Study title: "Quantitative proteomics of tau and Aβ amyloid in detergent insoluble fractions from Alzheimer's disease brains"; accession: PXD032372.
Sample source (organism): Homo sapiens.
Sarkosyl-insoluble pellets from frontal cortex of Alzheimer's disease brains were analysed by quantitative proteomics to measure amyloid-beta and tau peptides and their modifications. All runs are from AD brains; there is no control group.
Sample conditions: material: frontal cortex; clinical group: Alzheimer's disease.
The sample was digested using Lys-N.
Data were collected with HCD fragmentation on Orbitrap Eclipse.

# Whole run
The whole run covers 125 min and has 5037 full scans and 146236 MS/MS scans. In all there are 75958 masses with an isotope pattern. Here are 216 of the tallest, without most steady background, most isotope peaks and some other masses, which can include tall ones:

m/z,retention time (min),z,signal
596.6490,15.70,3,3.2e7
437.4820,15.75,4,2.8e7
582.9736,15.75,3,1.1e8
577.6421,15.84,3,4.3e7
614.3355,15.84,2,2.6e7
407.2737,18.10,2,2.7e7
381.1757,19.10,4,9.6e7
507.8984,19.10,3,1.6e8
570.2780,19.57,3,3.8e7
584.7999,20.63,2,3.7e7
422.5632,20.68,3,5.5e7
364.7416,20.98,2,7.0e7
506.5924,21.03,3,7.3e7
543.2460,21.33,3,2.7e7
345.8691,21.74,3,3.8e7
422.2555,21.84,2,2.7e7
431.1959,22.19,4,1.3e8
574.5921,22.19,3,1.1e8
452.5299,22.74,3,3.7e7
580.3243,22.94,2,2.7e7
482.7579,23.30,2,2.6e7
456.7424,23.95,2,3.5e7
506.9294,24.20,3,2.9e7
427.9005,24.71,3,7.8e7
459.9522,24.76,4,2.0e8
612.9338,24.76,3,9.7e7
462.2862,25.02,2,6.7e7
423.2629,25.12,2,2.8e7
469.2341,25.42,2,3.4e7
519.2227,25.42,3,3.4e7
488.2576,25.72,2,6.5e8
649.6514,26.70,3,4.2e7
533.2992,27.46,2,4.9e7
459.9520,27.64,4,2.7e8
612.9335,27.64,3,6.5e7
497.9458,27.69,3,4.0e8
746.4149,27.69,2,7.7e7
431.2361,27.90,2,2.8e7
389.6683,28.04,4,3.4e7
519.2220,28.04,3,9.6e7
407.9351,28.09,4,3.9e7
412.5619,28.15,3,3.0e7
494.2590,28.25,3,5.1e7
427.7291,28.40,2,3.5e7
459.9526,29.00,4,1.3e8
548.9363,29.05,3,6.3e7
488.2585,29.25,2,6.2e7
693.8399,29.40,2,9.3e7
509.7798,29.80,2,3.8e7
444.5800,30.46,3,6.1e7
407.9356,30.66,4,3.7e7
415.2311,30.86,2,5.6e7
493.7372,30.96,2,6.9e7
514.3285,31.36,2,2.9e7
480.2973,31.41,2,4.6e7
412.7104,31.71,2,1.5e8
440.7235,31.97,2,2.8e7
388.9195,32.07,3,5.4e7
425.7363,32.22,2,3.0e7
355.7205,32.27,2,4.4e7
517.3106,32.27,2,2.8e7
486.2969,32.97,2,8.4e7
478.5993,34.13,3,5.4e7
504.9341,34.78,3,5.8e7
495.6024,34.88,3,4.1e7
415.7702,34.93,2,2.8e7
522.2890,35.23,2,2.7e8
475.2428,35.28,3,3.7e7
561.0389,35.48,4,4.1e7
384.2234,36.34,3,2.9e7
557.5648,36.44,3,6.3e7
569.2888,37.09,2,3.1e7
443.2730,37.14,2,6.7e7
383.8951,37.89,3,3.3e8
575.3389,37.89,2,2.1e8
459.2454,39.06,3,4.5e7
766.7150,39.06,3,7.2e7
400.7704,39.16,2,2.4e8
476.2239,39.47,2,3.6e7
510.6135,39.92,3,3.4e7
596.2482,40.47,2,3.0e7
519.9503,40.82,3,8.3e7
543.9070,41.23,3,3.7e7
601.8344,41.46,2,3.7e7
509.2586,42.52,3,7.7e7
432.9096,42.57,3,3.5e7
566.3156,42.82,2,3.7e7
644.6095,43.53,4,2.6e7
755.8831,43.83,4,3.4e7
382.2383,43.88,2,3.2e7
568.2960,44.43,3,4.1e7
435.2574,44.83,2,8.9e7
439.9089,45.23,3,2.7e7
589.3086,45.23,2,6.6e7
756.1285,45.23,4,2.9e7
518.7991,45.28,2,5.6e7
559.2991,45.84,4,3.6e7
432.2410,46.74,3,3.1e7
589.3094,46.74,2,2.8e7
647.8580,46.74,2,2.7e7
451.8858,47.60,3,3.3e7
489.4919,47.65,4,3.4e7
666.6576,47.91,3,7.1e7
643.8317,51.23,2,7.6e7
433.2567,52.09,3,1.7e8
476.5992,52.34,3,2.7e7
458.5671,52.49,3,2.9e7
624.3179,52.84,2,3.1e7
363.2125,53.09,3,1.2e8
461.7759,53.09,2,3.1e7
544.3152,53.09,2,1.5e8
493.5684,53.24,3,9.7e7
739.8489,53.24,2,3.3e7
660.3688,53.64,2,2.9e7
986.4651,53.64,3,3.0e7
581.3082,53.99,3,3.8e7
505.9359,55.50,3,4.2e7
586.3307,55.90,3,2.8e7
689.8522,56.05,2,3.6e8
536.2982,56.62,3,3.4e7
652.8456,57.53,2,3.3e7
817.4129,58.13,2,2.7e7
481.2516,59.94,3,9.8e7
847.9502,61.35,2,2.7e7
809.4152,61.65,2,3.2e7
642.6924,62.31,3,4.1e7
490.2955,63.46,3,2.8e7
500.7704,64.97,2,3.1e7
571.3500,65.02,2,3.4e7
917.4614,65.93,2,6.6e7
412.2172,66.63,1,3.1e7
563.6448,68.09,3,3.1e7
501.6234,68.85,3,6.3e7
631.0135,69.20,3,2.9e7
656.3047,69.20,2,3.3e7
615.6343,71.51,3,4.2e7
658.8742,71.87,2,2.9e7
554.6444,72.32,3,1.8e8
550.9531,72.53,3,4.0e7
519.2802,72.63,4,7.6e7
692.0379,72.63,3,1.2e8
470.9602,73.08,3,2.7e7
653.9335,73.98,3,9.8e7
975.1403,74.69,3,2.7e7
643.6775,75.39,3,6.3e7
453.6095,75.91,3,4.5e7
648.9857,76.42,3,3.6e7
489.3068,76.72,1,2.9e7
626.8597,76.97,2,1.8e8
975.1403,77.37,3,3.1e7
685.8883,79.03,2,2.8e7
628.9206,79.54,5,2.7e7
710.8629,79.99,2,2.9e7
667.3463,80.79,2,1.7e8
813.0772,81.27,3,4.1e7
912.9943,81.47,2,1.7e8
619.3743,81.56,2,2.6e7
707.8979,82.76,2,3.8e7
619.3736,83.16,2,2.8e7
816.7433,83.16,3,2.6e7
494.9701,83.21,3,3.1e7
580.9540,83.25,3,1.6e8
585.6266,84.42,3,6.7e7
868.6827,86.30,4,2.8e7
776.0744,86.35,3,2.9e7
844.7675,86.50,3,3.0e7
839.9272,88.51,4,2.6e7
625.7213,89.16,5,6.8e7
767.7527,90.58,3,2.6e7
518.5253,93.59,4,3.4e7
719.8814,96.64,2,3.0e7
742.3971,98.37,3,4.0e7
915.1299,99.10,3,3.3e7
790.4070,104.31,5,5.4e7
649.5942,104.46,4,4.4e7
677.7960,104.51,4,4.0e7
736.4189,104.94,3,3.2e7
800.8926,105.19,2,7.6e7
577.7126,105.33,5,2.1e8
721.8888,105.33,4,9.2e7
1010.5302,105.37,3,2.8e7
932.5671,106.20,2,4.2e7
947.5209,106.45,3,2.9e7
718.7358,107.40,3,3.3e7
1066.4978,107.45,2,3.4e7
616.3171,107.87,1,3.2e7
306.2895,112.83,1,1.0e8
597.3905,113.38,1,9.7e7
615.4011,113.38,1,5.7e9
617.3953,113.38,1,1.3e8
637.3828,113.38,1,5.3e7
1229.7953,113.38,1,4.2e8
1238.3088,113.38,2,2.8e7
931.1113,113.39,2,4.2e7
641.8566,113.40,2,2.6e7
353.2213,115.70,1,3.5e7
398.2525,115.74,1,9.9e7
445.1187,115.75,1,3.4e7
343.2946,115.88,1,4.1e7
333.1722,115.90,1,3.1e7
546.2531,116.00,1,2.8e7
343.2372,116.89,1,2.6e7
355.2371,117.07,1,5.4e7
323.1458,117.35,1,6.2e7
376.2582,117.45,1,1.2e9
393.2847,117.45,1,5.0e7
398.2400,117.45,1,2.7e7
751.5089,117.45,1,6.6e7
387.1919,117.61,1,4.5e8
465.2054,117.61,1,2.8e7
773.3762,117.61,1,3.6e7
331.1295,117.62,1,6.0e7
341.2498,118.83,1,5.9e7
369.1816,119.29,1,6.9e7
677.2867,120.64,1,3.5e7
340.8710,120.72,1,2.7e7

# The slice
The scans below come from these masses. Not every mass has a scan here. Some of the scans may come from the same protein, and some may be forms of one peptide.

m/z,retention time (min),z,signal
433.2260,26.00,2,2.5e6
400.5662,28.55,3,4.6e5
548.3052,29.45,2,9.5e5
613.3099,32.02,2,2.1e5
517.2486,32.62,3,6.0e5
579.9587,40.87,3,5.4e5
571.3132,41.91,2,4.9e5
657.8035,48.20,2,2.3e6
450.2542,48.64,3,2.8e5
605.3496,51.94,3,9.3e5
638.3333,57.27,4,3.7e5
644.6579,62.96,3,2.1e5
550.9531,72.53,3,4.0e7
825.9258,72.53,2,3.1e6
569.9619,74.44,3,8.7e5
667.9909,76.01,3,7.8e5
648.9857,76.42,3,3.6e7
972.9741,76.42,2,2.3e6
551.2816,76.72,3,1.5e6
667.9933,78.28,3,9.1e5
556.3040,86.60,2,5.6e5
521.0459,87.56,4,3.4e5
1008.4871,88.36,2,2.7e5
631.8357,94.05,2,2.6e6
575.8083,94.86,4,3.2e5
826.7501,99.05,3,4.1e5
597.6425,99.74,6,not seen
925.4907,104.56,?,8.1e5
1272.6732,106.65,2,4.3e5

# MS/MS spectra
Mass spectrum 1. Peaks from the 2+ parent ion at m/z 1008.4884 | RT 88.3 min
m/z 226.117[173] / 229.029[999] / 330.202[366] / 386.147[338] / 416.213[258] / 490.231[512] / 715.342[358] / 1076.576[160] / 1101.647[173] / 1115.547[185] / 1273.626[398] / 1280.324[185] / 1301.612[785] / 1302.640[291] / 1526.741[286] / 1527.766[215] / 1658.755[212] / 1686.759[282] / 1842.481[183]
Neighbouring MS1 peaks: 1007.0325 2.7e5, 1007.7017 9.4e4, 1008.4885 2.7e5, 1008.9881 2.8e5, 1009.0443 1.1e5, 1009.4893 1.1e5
Proposed peptide: LPASFDAREQWPQC[+57.0215]PTI - 0.90
Source protein: Cathepsin B (CTSB, P07858)
Ion assignments:
226.117 PQ internal
330.202 y3
386.147 PQC[+57.0215] internal
490.231 y4
715.342 y6
1115.547 b10
1273.626 a11
1301.612 b11
1526.741 b13
1686.759 b14

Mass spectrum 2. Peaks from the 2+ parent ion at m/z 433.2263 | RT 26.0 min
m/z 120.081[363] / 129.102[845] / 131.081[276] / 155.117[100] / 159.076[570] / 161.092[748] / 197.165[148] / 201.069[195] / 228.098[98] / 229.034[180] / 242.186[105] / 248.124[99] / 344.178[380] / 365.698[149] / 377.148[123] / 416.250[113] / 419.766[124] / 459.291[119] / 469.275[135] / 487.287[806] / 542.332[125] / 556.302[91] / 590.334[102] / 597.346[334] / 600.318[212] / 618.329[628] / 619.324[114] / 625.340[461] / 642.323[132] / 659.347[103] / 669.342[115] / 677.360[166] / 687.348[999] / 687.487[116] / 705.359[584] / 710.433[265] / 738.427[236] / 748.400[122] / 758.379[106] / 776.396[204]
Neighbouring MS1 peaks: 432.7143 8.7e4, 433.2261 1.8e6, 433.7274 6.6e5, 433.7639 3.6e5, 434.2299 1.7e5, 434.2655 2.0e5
Proposed peptide: KLSSAMSAA - 0.99
Source protein: Malate dehydrogenase, cytoplasmic (MDH1, P40925)
Ion assignments:
131.081 SA-CO internal
159.076 SA internal
161.092 y2
242.186 b2
248.124 y3
344.178 b7-H2O++
377.148 SSAM internal
416.250 b4
459.291 a5
469.275 b5-H2O
487.287 b5
590.334 a6
600.318 b6-H2O
618.329 b6
677.360 a7
687.348 b7-H2O
705.359 b7
748.400 a8
758.379 b8-H2O
776.396 b8

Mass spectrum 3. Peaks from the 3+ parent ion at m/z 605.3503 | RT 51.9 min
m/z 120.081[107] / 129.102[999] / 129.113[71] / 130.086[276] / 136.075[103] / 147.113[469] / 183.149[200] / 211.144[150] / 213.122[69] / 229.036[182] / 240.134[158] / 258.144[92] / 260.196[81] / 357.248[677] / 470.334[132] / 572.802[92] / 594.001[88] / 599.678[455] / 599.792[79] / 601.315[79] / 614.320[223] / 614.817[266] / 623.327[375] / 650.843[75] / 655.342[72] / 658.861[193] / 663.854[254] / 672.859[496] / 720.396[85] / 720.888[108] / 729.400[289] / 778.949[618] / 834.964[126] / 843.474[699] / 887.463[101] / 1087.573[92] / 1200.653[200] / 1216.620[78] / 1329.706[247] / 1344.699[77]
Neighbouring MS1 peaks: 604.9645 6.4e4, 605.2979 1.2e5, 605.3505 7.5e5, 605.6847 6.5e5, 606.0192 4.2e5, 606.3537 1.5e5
Proposed peptide: KESSIRSVQETVLPIK - 0.99
Source protein: Methyl-CpG-binding protein 2 (MECP2, P51608)
Ion assignments:
129.102 y1-H2O
129.113 imm(R)
130.086 y1-NH3
147.113 y1
183.149 LP-CO internal
211.144 LP internal
240.134 b2-H2O
258.144 b2
260.196 y2
357.248 y3
470.334 y4
572.802 b10++
599.678 p-NH3+++
614.320 b11-H2O++
614.817 b11-NH3++
623.327 b11++
663.854 b12-H2O++
672.859 b12++
720.396 b13-H2O++
720.888 b13-NH3++
729.400 b13++
778.949 y14++
834.964 y15-NH3++
843.474 y15++
1344.699 b12

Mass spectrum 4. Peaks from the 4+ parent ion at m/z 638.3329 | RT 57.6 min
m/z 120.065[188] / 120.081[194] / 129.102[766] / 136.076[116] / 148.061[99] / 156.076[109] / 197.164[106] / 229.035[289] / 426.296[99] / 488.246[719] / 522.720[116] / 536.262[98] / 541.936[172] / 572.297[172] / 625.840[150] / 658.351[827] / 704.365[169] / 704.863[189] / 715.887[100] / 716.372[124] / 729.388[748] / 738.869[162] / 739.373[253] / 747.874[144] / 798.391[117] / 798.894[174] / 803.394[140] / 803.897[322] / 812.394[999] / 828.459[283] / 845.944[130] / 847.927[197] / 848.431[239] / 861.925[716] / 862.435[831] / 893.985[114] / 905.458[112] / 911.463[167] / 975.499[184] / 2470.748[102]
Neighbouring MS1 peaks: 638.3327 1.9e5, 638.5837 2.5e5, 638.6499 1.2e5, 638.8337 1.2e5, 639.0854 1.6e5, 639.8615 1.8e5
Proposed peptide: KILRGQDHC[+57.0215]GIESEVVAGIPRTD - 0.90
Source protein: Cathepsin B (CTSB, P07858)
Ion assignments:
488.246 y4
541.936 b14+++
572.297 y11++
658.351 y6
704.365 b12++
704.863 b12++ isotope
729.388 y7
738.869 b13-H2O++
739.373 b13-NH3++
747.874 b13++
803.394 b14-H2O++
803.897 b14-NH3++
812.394 b14++
828.459 y8
861.925 b15++
911.463 b16++
975.499 b18++

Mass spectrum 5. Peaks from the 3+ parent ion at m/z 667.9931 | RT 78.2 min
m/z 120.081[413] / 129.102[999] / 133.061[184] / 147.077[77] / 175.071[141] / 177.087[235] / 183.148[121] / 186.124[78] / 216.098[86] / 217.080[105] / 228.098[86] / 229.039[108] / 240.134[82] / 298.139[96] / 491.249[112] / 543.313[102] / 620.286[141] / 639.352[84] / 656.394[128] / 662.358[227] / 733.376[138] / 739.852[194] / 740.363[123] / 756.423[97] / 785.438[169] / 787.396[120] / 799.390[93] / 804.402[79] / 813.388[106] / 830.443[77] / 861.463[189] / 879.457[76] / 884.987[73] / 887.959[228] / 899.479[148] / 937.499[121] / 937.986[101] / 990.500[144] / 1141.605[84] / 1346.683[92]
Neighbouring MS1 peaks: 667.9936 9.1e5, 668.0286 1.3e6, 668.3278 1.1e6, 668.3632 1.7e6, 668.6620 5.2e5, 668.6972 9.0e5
Proposed peptide: [+57.0215]-KELTEEKESAFEFLSSA - 0.15; or KELTEE[+57.0215]KESAFEFLSSA - 0.05; or KELTE[+57.0215]EKESAFEFLSSA - 0.05; or KE[+57.0215]LTEEKESAFEFLSSA - 0.05
Source protein: Malate dehydrogenase, cytoplasmic (MDH1, P40925), if the peptide is right
Ion assignments (top candidate):
120.081 imm(F)
177.087 y2
186.124 b1
298.139 b2-NH3
739.852 b12++
813.388 b13++

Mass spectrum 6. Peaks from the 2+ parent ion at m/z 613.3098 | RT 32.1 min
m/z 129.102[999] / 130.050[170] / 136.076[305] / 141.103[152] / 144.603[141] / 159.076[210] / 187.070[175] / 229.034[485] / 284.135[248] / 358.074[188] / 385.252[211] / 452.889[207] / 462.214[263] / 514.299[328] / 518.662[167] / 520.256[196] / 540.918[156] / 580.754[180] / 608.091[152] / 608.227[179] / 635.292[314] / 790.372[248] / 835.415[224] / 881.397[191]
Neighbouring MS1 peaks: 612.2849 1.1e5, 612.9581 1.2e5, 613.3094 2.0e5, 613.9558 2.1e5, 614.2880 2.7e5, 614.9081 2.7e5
Proposed peptide: unidentified

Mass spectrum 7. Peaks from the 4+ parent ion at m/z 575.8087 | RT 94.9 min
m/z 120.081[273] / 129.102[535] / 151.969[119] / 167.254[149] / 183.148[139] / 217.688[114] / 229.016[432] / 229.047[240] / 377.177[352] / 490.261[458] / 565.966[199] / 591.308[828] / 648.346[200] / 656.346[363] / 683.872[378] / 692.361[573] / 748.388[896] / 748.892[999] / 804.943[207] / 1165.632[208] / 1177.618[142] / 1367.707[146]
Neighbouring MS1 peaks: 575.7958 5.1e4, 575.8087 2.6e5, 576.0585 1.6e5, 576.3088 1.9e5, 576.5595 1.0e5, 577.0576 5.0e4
Proposed peptide: KSDPIQEIRDLAEITTLDRS - 0.90
Source protein: Endoplasmic reticulum resident protein 44 (ERP44, Q9BS26)
Ion assignments:
377.177 y3
490.261 y4
591.308 y5
648.346 b11++
683.872 b12++
692.361 y6
748.388 b13++
748.892 b13++ isotope
804.943 b14++

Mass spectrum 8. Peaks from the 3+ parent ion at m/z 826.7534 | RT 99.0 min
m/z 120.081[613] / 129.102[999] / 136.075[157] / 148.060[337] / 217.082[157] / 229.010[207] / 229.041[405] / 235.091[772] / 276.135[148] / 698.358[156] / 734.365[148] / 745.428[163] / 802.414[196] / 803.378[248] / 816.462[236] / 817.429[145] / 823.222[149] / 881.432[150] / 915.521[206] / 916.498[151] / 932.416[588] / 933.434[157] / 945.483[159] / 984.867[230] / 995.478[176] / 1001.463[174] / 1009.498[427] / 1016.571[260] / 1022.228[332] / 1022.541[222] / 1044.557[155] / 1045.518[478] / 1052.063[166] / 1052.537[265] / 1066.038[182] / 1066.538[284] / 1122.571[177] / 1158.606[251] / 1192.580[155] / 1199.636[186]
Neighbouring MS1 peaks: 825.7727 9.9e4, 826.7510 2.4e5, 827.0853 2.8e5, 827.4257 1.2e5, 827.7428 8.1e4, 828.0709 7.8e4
Proposed peptide: KEDTESLEIFQNEVARQLISE - 0.99
Source protein: Endoplasmic reticulum resident protein 44 (ERP44, Q9BS26)
Ion assignments:
120.081 imm(F)
148.060 y1
217.082 y2-H2O
235.091 y2
276.135 FQ internal
745.428 y6
803.378 b7
816.462 y7
915.521 y8
932.416 b8
945.483 b16++
1009.498 b17++
1044.557 y9
1045.518 b9
1066.038 b18++
1066.538 b18++ isotope
1122.571 b19++
1158.606 y10
1192.580 b10

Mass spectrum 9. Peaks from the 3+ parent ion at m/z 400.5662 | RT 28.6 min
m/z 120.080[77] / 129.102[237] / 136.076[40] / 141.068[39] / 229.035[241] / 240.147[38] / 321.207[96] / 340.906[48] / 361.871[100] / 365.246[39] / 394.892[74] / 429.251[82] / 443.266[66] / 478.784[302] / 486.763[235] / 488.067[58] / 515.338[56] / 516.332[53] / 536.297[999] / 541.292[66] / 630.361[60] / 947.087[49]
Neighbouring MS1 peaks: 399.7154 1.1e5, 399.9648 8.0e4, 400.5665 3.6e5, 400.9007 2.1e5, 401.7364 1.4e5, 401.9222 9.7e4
Proposed peptide: KDAVRDGLRAV - 0.99
Source protein: T-complex protein 1 subunit zeta (CCT6A, P40227)
Ion assignments:
394.892 p-NH3+++
443.266 y8++
478.784 y9++
515.338 y5
536.297 y10++
630.361 y6

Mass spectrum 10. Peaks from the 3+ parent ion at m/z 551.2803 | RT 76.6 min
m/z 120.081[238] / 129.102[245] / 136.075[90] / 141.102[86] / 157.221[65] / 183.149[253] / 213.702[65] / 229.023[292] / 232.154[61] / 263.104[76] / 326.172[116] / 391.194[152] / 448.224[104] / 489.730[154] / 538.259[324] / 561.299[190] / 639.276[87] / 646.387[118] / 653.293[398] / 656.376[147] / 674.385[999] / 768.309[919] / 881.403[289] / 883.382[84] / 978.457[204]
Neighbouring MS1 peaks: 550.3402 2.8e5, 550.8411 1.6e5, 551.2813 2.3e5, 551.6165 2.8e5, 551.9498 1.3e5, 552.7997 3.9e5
Proposed peptide: KFVEGLPIN[+0.9840]DFSRE - 0.99
Source protein: Malate dehydrogenase, cytoplasmic (MDH1, P40925)
Ion assignments:
120.081 imm(F)
263.104 DF internal
326.172 PIN[+0.9840] internal
391.194 y3
489.730 y8++
538.259 y4
561.299 b5
653.293 y5
656.376 b6-H2O
674.385 b6
768.309 y6
881.403 y7
978.457 y8

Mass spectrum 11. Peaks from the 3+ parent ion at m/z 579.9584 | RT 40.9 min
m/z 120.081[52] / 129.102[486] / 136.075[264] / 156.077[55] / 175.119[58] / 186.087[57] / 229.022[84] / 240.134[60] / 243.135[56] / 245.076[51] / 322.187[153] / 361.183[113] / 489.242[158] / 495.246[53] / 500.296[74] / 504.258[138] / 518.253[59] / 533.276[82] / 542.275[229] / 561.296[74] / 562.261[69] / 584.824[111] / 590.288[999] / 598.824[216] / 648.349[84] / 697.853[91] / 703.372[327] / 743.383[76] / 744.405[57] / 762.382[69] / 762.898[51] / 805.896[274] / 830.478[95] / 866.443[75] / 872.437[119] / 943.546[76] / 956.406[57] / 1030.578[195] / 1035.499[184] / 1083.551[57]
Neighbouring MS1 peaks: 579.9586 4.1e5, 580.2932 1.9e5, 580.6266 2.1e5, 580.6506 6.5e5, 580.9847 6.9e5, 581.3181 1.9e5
Proposed peptide: KEKEIDEYITQARD - 0.90
Source protein: Receptor expression-enhancing protein 2 (REEP2, Q9BRK0)
Ion assignments:
136.075 imm(Y)
240.134 b2-H2O
243.135 EI internal
245.076 DE internal
361.183 y3
489.242 y4
518.253 b8++
590.288 y5
703.372 y6
866.443 y7
872.437 b7
1035.499 b8

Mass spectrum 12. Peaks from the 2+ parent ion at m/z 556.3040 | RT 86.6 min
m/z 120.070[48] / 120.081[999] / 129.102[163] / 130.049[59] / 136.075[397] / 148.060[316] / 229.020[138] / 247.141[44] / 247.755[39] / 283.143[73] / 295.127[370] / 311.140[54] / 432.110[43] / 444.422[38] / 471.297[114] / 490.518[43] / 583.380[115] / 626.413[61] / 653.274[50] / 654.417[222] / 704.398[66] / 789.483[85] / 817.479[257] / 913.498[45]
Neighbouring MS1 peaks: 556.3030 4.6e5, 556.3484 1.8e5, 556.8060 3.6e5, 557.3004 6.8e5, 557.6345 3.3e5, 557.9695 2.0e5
Proposed peptide: KVELIAYFE - 0.99
Source protein: Methyl-CpG-binding protein 2 (MECP2, P51608)
Ion assignments:
120.081 imm(F)
130.049 y1-H2O
136.075 imm(Y)
148.060 y1
283.143 YF-CO internal
295.127 y2
311.140 YF internal
583.380 b5
654.417 b6
789.483 a7
817.479 b7

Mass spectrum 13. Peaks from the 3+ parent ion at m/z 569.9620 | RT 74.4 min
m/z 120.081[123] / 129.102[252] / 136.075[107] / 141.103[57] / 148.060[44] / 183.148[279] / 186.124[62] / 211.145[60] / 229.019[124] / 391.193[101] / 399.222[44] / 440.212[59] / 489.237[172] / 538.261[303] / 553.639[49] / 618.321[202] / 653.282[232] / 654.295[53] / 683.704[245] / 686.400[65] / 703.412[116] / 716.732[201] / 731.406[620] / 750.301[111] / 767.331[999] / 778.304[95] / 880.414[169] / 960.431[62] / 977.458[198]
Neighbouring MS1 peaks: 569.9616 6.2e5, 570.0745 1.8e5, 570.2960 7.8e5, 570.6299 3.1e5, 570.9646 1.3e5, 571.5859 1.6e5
Compared with scan 10, this peptide measures about 56.05 Da heavier. Shared peaks include scan 10's y3, y4 and y5.
Proposed peptide: [+57.0215]-KFVEGLPINDFSRE - 0.70; or KFVE[+57.0215]GLPINDFSRE - 0.10; or K[+57.0215]FVEGLPINDFSRE - 0.05
Source protein: Malate dehydrogenase, cytoplasmic (MDH1, P40925)
Ion assignments (top candidate):
120.081 imm(F)
148.060 y1
183.148 LP-CO internal
186.124 b1
211.145 LP internal
391.193 y3
399.222 VEGL internal
440.212 PIND internal
489.237 y8++
538.261 y4
618.321 b5
653.282 y5
703.412 a6
731.406 b6
750.301 y6-NH3
767.331 y6
880.414 y7
960.431 y8-NH3
977.458 y8

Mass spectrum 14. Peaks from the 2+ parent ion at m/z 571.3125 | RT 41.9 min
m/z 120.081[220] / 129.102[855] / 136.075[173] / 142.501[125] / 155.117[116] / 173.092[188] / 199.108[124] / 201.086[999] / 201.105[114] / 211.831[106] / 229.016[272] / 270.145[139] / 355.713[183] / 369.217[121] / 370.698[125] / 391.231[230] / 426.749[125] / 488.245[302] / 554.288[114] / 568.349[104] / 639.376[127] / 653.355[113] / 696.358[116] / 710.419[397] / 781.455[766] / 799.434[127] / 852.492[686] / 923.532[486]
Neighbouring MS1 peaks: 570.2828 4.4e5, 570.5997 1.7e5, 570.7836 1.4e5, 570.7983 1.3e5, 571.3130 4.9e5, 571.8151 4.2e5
Proposed peptide: KPGSVVAAAAAEA - 0.99
Source protein: Methyl-CpG-binding protein 2 (MECP2, P51608)
Ion assignments:
201.086 y2-H2O
355.713 b8++
391.231 b9++
426.749 b10++
568.349 b6
639.376 b7
710.419 b8
781.455 b9
852.492 b10
923.532 b11

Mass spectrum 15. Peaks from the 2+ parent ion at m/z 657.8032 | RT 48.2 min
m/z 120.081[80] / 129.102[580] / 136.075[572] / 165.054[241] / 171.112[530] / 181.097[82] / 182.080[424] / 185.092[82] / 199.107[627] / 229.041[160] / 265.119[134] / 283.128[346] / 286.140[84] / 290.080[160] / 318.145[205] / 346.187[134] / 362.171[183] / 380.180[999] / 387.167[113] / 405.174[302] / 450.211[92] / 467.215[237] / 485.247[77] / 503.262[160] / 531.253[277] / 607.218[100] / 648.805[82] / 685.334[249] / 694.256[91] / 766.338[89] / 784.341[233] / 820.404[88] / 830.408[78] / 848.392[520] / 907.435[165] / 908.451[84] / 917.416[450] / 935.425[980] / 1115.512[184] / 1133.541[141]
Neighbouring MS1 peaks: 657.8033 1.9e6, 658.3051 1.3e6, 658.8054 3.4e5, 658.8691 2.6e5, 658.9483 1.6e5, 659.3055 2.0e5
Proposed peptide: KIC[+57.0215]EPGYSPTY - 0.99
Source protein: Cathepsin B (CTSB, P07858)
Ion assignments:
136.075 imm(Y)
171.112 PT-CO internal
181.097 PT-H2O internal
182.080 y1
185.092 SP internal
199.107 PT internal
265.119 y2-H2O
283.128 y2
286.140 SPT internal
290.080 C[+57.0215]E internal
318.145 PGY internal
362.171 y3-H2O
380.180 y3
405.174 PGYS internal
467.215 y4
503.262 a4
531.253 b4
648.805 p-H2O++
685.334 b6
766.338 y7-H2O
784.341 y7
820.404 a7
848.392 b7
907.435 a8
917.416 b8-H2O
935.425 b8
1115.512 b10-H2O
1133.541 b10

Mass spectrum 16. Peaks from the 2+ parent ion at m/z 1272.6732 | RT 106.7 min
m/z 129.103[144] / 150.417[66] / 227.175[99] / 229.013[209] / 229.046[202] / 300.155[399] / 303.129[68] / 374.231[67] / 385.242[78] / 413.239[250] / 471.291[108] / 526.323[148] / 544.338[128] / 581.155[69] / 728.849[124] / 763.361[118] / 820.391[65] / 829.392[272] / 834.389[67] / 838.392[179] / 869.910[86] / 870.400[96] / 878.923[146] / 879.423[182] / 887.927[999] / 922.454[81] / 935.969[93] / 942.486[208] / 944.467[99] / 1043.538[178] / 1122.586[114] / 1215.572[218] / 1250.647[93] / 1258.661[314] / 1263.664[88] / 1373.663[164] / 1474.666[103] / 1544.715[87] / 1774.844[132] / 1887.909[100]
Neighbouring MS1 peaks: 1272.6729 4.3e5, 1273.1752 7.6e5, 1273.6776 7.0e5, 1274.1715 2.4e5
Proposed peptide: KVATAQDDITGDGTTSNVLIIGELL - 0.90
Source protein: T-complex protein 1 subunit zeta (CCT6A, P40227)
Ion assignments:
227.175 y2-H2O
300.155 IGE internal
303.129 TSN internal
374.231 y3
413.239 y4-H2O
471.291 b5
526.323 y5-H2O
544.338 y5
728.849 b15-H2O++
829.392 b8
838.392 b17++
878.923 b18-H2O++
879.423 b18-NH3++
887.927 b18++
935.969 b19-NH3++
942.486 b9
944.467 b19++
1043.538 b10
1215.572 b12
1263.664 p-H2O++
1373.663 b14
1544.715 b16-NH3
1774.844 b18
1887.909 b19

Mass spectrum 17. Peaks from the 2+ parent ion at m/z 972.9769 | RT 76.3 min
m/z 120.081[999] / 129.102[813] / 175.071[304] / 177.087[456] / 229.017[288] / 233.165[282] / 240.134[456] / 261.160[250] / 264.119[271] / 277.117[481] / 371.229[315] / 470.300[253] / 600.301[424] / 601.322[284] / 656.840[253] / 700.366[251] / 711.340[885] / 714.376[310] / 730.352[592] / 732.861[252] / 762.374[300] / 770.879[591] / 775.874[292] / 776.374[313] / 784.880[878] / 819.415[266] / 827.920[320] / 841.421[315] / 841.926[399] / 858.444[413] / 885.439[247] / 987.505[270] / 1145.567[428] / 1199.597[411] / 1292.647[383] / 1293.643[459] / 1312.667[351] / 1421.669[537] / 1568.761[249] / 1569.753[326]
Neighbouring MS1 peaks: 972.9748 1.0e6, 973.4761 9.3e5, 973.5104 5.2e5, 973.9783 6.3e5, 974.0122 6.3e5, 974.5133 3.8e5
Proposed peptide: KELTEEKESAFEFLSSA - 0.99
Source protein: Malate dehydrogenase, cytoplasmic (MDH1, P40925)
Ion assignments:
120.081 imm(F)
175.071 SS internal
177.087 y2
233.165 FL-CO internal
240.134 b2-H2O
261.160 FL internal
264.119 y3
277.117 FE internal
371.229 b3
601.322 b5
711.340 b12++
730.352 b6
775.874 b13-H2O++
776.374 b13-NH3++
784.880 b13++
841.421 b14++
841.926 b14++ isotope
858.444 b7
987.505 b8
1145.567 b10
1292.647 b11
1293.643 b11 isotope
1421.669 b12
1568.761 b13
1569.753 b13 isotope

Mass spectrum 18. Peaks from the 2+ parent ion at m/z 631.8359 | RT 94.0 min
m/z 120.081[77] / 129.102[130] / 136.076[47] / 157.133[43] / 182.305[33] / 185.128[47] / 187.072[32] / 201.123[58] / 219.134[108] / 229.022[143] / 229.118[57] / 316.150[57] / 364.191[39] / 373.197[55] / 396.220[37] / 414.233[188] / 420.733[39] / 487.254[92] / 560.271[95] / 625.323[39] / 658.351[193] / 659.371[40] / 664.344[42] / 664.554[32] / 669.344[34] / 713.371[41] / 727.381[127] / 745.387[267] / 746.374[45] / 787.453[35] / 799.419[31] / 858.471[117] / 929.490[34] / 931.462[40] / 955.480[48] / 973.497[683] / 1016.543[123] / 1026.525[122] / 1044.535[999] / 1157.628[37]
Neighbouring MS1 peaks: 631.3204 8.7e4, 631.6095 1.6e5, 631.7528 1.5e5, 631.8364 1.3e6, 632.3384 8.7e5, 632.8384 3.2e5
Proposed peptide: KGIDPFSLDALS - 0.99
Source protein: T-complex protein 1 subunit zeta (CCT6A, P40227)
Ion assignments:
120.081 imm(F)
157.133 AL-CO internal
185.128 AL internal
187.072 DA internal
201.123 y2-H2O
219.134 y2
229.118 ID internal
316.150 SLD internal
364.191 b7-H2O++
373.197 b7++
396.220 b4-H2O
414.233 b4
420.733 b8-H2O++
487.254 b9++
560.271 PFSLD internal
658.351 b6
727.381 b7-H2O
745.387 b7
858.471 b8
955.480 b9-H2O
973.497 b9
1016.543 a10
1026.525 b10-H2O
1044.535 b10
1157.628 b11

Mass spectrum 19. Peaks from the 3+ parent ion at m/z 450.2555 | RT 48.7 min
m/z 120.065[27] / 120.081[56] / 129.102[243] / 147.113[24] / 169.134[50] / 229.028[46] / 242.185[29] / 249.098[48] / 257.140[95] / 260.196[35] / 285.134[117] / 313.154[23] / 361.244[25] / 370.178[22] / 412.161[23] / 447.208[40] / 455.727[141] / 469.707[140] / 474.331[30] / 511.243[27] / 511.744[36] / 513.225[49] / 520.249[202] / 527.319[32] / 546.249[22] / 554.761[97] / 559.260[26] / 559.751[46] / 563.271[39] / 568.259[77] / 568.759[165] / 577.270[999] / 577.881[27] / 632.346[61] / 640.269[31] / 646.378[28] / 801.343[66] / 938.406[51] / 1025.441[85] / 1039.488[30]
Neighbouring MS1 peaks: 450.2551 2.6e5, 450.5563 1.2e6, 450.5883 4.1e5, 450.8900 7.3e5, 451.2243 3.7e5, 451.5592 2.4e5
Proposed peptide: KM[+15.9949]LVSGAGDIKLT - 0.90
Source protein: T-complex protein 1 subunit zeta (CCT6A, P40227) (or a close relative)
Ion assignments:
120.065 y1
361.244 y3
474.331 y4
632.346 b6
646.378 y6

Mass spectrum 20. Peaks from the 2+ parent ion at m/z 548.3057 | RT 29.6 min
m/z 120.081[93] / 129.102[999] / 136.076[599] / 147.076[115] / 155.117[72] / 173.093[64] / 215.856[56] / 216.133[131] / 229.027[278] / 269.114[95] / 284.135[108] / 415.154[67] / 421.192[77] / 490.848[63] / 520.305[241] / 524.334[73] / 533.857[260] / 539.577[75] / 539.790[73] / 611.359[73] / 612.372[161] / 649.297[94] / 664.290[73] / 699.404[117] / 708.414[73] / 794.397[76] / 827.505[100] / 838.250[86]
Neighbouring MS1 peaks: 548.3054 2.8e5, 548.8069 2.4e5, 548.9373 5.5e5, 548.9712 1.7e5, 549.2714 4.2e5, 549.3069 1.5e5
Proposed peptide: KAIAIDSKYS - 0.90
Source protein: Small glutamine-rich tetratricopeptide repeat-containing protein beta (SGTB, Q96EQ0)
Ion assignments:
136.076 imm(Y)
269.114 y2
539.790 p-NH3++
612.372 b6
699.404 b7
827.505 b8
Probable co-eluting peptide: KQEYDESGPSIVHR, charge 3, m/z 548.94; its peaks: y4 524.334, y5 611.359, b5 664.290, y6 708.414

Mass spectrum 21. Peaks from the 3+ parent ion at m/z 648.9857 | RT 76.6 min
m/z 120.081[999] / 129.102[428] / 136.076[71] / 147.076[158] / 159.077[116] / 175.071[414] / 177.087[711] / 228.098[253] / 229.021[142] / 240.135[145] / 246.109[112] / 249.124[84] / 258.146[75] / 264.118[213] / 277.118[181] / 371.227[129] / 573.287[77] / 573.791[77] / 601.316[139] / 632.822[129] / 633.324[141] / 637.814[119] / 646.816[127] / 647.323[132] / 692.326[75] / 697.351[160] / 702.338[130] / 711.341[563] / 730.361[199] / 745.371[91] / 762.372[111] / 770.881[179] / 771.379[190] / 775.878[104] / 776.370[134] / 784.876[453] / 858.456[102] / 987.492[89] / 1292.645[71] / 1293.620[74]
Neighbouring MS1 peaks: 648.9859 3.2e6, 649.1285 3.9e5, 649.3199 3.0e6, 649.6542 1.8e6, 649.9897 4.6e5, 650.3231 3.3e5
Same neutral mass as scan 17, at another charge and at about the same time. Recurring here: that scan's b6, b7, b8, b11, b12++, b13++, y2 and y3.
Proposed peptide: KELTEEKESAFEFLSSA - 0.99
Source protein: Malate dehydrogenase, cytoplasmic (MDH1, P40925)
Ion assignments:
120.081 imm(F)
147.076 SS-CO internal
159.077 y2-H2O
175.071 SS internal
177.087 y2
240.135 b2-H2O
246.109 y3-H2O
249.124 FE-CO internal
258.146 b2
264.118 y3
277.118 FE internal
371.227 b3
573.287 b10++
573.791 b10++ isotope
601.316 b5
637.814 b11-H2O++
646.816 b11++
647.323 b11++ isotope
702.338 b12-H2O++
711.341 b12++
730.361 b6
775.878 b13-H2O++
776.370 b13-NH3++
784.876 b13++
858.456 b7
987.492 b8
1292.645 b11

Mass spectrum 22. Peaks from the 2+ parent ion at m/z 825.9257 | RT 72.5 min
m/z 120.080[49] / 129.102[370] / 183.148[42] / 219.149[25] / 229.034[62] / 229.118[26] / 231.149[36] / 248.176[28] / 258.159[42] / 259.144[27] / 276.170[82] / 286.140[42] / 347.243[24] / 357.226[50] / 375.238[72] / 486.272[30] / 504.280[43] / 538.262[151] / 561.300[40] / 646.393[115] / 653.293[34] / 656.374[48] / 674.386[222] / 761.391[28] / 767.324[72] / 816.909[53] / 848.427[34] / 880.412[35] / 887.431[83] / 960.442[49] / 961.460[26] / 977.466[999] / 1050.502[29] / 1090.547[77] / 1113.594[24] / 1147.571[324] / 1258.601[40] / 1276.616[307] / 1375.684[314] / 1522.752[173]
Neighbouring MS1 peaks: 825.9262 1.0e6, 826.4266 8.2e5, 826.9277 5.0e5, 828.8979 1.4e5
Compared with scan 10, the neutral mass is about 0.98 Da lighter. Shared peaks include scan 10's b5, b6, y4 and y5. Moved by the same mass: scan 10's y6 to 767.324, y7 to 880.412, y8 to 977.466.
Proposed peptide: KFVEGLPINDFSRE - 0.99
Source protein: Malate dehydrogenase, cytoplasmic (MDH1, P40925)
Ion assignments:
120.080 imm(F)
229.118 VE internal
248.176 a2
258.159 b2-H2O
259.144 b2-NH3
276.170 b2
286.140 VEG internal
347.243 a3
357.226 b3-H2O
375.238 b3
486.272 b4-H2O
504.280 b4
538.262 y4
561.300 b5
646.393 a6
653.293 y5
656.374 b6-H2O
674.386 b6
767.324 y6
880.412 y7
960.442 y8-NH3
977.466 y8
1090.547 y9
1113.594 b10
1147.571 y10
1258.601 y11-H2O
1276.616 y11
1375.684 y12
1522.752 y13

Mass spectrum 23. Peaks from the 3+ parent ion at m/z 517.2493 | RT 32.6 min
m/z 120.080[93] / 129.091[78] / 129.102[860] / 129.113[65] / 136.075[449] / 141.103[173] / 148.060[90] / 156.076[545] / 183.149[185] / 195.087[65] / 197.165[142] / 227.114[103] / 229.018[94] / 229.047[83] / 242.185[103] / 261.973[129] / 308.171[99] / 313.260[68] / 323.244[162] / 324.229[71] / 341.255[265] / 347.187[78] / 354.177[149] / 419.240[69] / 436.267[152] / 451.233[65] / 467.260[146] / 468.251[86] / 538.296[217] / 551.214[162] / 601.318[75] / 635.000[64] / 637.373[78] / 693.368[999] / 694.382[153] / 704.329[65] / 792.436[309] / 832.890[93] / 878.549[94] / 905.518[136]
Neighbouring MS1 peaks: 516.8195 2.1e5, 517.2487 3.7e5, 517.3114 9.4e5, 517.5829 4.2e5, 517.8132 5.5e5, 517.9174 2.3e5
Proposed peptide: KLGHYTDAIKDC[+57.0215]E - 0.90
Source protein: Small glutamine-rich tetratricopeptide repeat-containing protein beta (SGTB, Q96EQ0)
Ion assignments:
136.075 imm(Y)
141.103 b3-H2O++
148.060 y1
242.185 b2
419.240 b4-NH3
436.267 b4
551.214 y4
Probable co-eluting peptide: KLVPQQLAH, charge 2, m/z 517.31; its peaks: y1 156.076, y2 227.114, b3 341.255, y6 693.368, y7 792.436, b8 878.549, y8 905.518

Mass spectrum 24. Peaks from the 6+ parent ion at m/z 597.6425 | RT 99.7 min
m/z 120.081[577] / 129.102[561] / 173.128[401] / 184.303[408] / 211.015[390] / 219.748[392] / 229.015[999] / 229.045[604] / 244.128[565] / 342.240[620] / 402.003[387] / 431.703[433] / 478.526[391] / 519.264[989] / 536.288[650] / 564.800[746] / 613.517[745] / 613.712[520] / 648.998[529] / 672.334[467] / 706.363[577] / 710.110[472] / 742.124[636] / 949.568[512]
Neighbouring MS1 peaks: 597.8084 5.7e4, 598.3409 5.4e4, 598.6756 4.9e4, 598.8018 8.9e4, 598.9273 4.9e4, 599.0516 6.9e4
Proposed peptide: unassigned

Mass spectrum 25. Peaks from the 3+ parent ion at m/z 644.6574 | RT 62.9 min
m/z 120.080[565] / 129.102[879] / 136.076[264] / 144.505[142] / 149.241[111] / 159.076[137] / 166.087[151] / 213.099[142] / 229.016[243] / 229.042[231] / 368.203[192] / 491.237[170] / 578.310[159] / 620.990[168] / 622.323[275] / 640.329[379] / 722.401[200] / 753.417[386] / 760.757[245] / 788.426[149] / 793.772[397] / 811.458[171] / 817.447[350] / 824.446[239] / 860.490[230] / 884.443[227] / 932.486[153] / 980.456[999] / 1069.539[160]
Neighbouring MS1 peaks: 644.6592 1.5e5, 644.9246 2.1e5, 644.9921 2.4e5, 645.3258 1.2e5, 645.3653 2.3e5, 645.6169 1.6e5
Proposed peptide: KSEPPTLAQPSRWSSNF - 0.90
Source protein: STE20-like serine/threonine-protein kinase (SLK, Q9H2G2)
Ion assignments:
120.080 imm(F)
166.087 y1
368.203 b7-H2O++
622.323 b6-H2O
640.329 b6
753.417 b7
824.446 b8
980.456 y8

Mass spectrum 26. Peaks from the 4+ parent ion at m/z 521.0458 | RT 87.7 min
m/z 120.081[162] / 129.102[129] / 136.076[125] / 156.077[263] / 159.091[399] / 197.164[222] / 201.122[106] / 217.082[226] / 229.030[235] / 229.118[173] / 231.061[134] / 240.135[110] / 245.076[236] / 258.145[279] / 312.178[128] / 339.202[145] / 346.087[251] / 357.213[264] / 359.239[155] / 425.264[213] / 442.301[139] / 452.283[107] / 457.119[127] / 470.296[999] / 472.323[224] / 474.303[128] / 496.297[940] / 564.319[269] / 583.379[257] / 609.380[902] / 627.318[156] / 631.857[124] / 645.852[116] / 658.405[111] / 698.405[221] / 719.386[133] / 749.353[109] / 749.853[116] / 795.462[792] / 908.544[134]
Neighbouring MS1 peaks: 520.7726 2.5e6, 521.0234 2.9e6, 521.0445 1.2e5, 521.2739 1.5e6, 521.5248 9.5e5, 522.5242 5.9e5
Proposed peptide: KVQLANQIYDLVDRHLR - 0.60
Source protein: Inhibitor of growth protein 3 (ING3, Q9NXR8), if the peptide is right
Ion assignments:
136.076 imm(Y)
339.202 b3-NH3
425.264 y3
452.283 b4-NH3
795.462 y6
908.544 y7
Probable co-eluting peptide: KEVLLDEDDDLWIALRH, charge 4, m/z 520.77; its peaks: y1 156.077, b2 258.145, y2 312.178, b3 357.213, b4 470.296, y4 496.297, b5 583.379, y5 609.380, b6 698.405

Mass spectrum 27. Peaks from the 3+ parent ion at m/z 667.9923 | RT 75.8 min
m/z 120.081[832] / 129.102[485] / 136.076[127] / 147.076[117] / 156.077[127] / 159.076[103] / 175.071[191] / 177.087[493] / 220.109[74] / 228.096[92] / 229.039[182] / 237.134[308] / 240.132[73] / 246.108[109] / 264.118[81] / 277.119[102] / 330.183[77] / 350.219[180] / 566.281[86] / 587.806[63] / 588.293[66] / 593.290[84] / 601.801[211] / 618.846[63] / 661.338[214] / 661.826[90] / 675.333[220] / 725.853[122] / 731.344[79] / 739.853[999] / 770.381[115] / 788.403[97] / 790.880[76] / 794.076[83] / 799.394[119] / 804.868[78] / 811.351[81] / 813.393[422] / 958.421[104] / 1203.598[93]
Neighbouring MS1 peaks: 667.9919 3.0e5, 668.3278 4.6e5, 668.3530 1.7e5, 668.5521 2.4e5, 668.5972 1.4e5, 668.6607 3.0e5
Proposed peptide: KELTEEK[+57.0215]ESAFEFLSSA - 0.10; or KELTEEKE[+57.0215]SAFEFLSSA - 0.10; or KELTEE[+57.0215]KESAFEFLSSA - 0.10; or KELTE[+57.0215]EKESAFEFLSSA - 0.05
Source protein: Malate dehydrogenase, cytoplasmic (MDH1, P40925), if the peptide is right
Ion assignments (top candidate):
120.081 imm(F)
147.076 SS-CO internal
159.076 y2-H2O
175.071 SS internal
177.087 y2
240.132 b2-H2O
246.108 y3-H2O
264.118 y3
277.119 FE internal
566.281 b9++
593.290 b10-NH3++
601.801 b10++
675.333 b11++
731.344 b12-NH3++
739.853 b12++
804.868 b13-NH3++
813.393 b13++

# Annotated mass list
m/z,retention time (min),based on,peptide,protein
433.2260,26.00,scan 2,KLSSAMSAA,MDH1
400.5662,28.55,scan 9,KDAVRDGLRAV,CCT6A
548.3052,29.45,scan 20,KAIAIDSKYS,SGTB
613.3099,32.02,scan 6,not assigned,-
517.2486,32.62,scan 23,KLGHYTDAIKDC[+57.0215]E,SGTB
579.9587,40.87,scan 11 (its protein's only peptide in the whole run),KEKEIDEYITQARD,REEP2 (rests on one peptide)
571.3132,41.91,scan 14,KPGSVVAAAAAEA,MECP2
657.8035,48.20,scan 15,KIC[+57.0215]EPGYSPTY,CTSB
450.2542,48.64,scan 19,KM[+15.9949]LVSGAGDIKLT,CCT6A (or a close relative)
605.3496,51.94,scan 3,KESSIRSVQETVLPIK,MECP2
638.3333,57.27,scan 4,KILRGQDHC[+57.0215]GIESEVVAGIPRTD,CTSB
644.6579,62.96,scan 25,KSEPPTLAQPSRWSSNF,SLK
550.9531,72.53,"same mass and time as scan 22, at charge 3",KFVEGLPINDFSRE,MDH1
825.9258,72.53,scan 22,KFVEGLPINDFSRE,MDH1
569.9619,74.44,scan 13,[+57.0215]-KFVEGLPINDFSRE (site uncertain),MDH1
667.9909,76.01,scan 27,KELTEEK[+57.0215]ESAFEFLSSA (only a guess),"MDH1, if the peptide is right"
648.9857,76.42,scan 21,KELTEEKESAFEFLSSA,MDH1
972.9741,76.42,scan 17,KELTEEKESAFEFLSSA,MDH1
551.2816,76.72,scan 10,KFVEGLPIN[+0.9840]DFSRE,MDH1
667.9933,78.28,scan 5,[+57.0215]-KELTEEKESAFEFLSSA (only a guess),"MDH1, if the peptide is right"
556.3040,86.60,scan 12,KVELIAYFE,MECP2
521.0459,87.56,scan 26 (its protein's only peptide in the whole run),KVQLANQIYDLVDRHLR (uncertain),"ING3, if the peptide is right (rests on one peptide)"
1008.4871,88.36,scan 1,LPASFDAREQWPQC[+57.0215]PTI,CTSB
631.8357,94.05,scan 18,KGIDPFSLDALS,CCT6A
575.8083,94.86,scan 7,KSDPIQEIRDLAEITTLDRS,ERP44
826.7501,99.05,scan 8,KEDTESLEIFQNEVARQLISE,ERP44
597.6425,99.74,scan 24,not assigned,-
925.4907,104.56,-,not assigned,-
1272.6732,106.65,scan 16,KVATAQDDITGDGTTSNVLIIGELL,CCT6A

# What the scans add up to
- Scans 1, 4 and 15: 3 peptides of Cathepsin B (CTSB, P07858). These scans cover residues 80-96, 209-219 and 311-333 of its 339 residues.
- Scans 2, 10, 13, 17, 21 and 22: 3 peptides of Malate dehydrogenase, cytoplasmic (MDH1, P40925). These scans cover residues 239-247, 298-311 and 318-334 of its 334 residues. Scans 5 and 27 may belong here too.
- Scans 3, 12 and 14: 3 peptides of Methyl-CpG-binding protein 2 (MECP2, P51608). These scans cover residues 135-143, 271-283 and 289-304 of its 486 residues.
- Scans 7 and 8: 2 peptides of Endoplasmic reticulum resident protein 44 (ERP44, Q9BS26). These scans cover residues 140-159 and 270-290 of its 406 residues.
- Scans 9, 16, 18 and 19: 4 peptides of T-complex protein 1 subunit zeta (CCT6A, P40227). These scans cover residues 45-57, 79-103, 295-306 and 388-398 of its 531 residues. 1 of the peptides could also come from a close relative.
- Scans 20 and 23: 2 peptides of Small glutamine-rich tetratricopeptide repeat-containing protein beta (SGTB, Q96EQ0). These scans cover residues 131-153 of its 304 residues.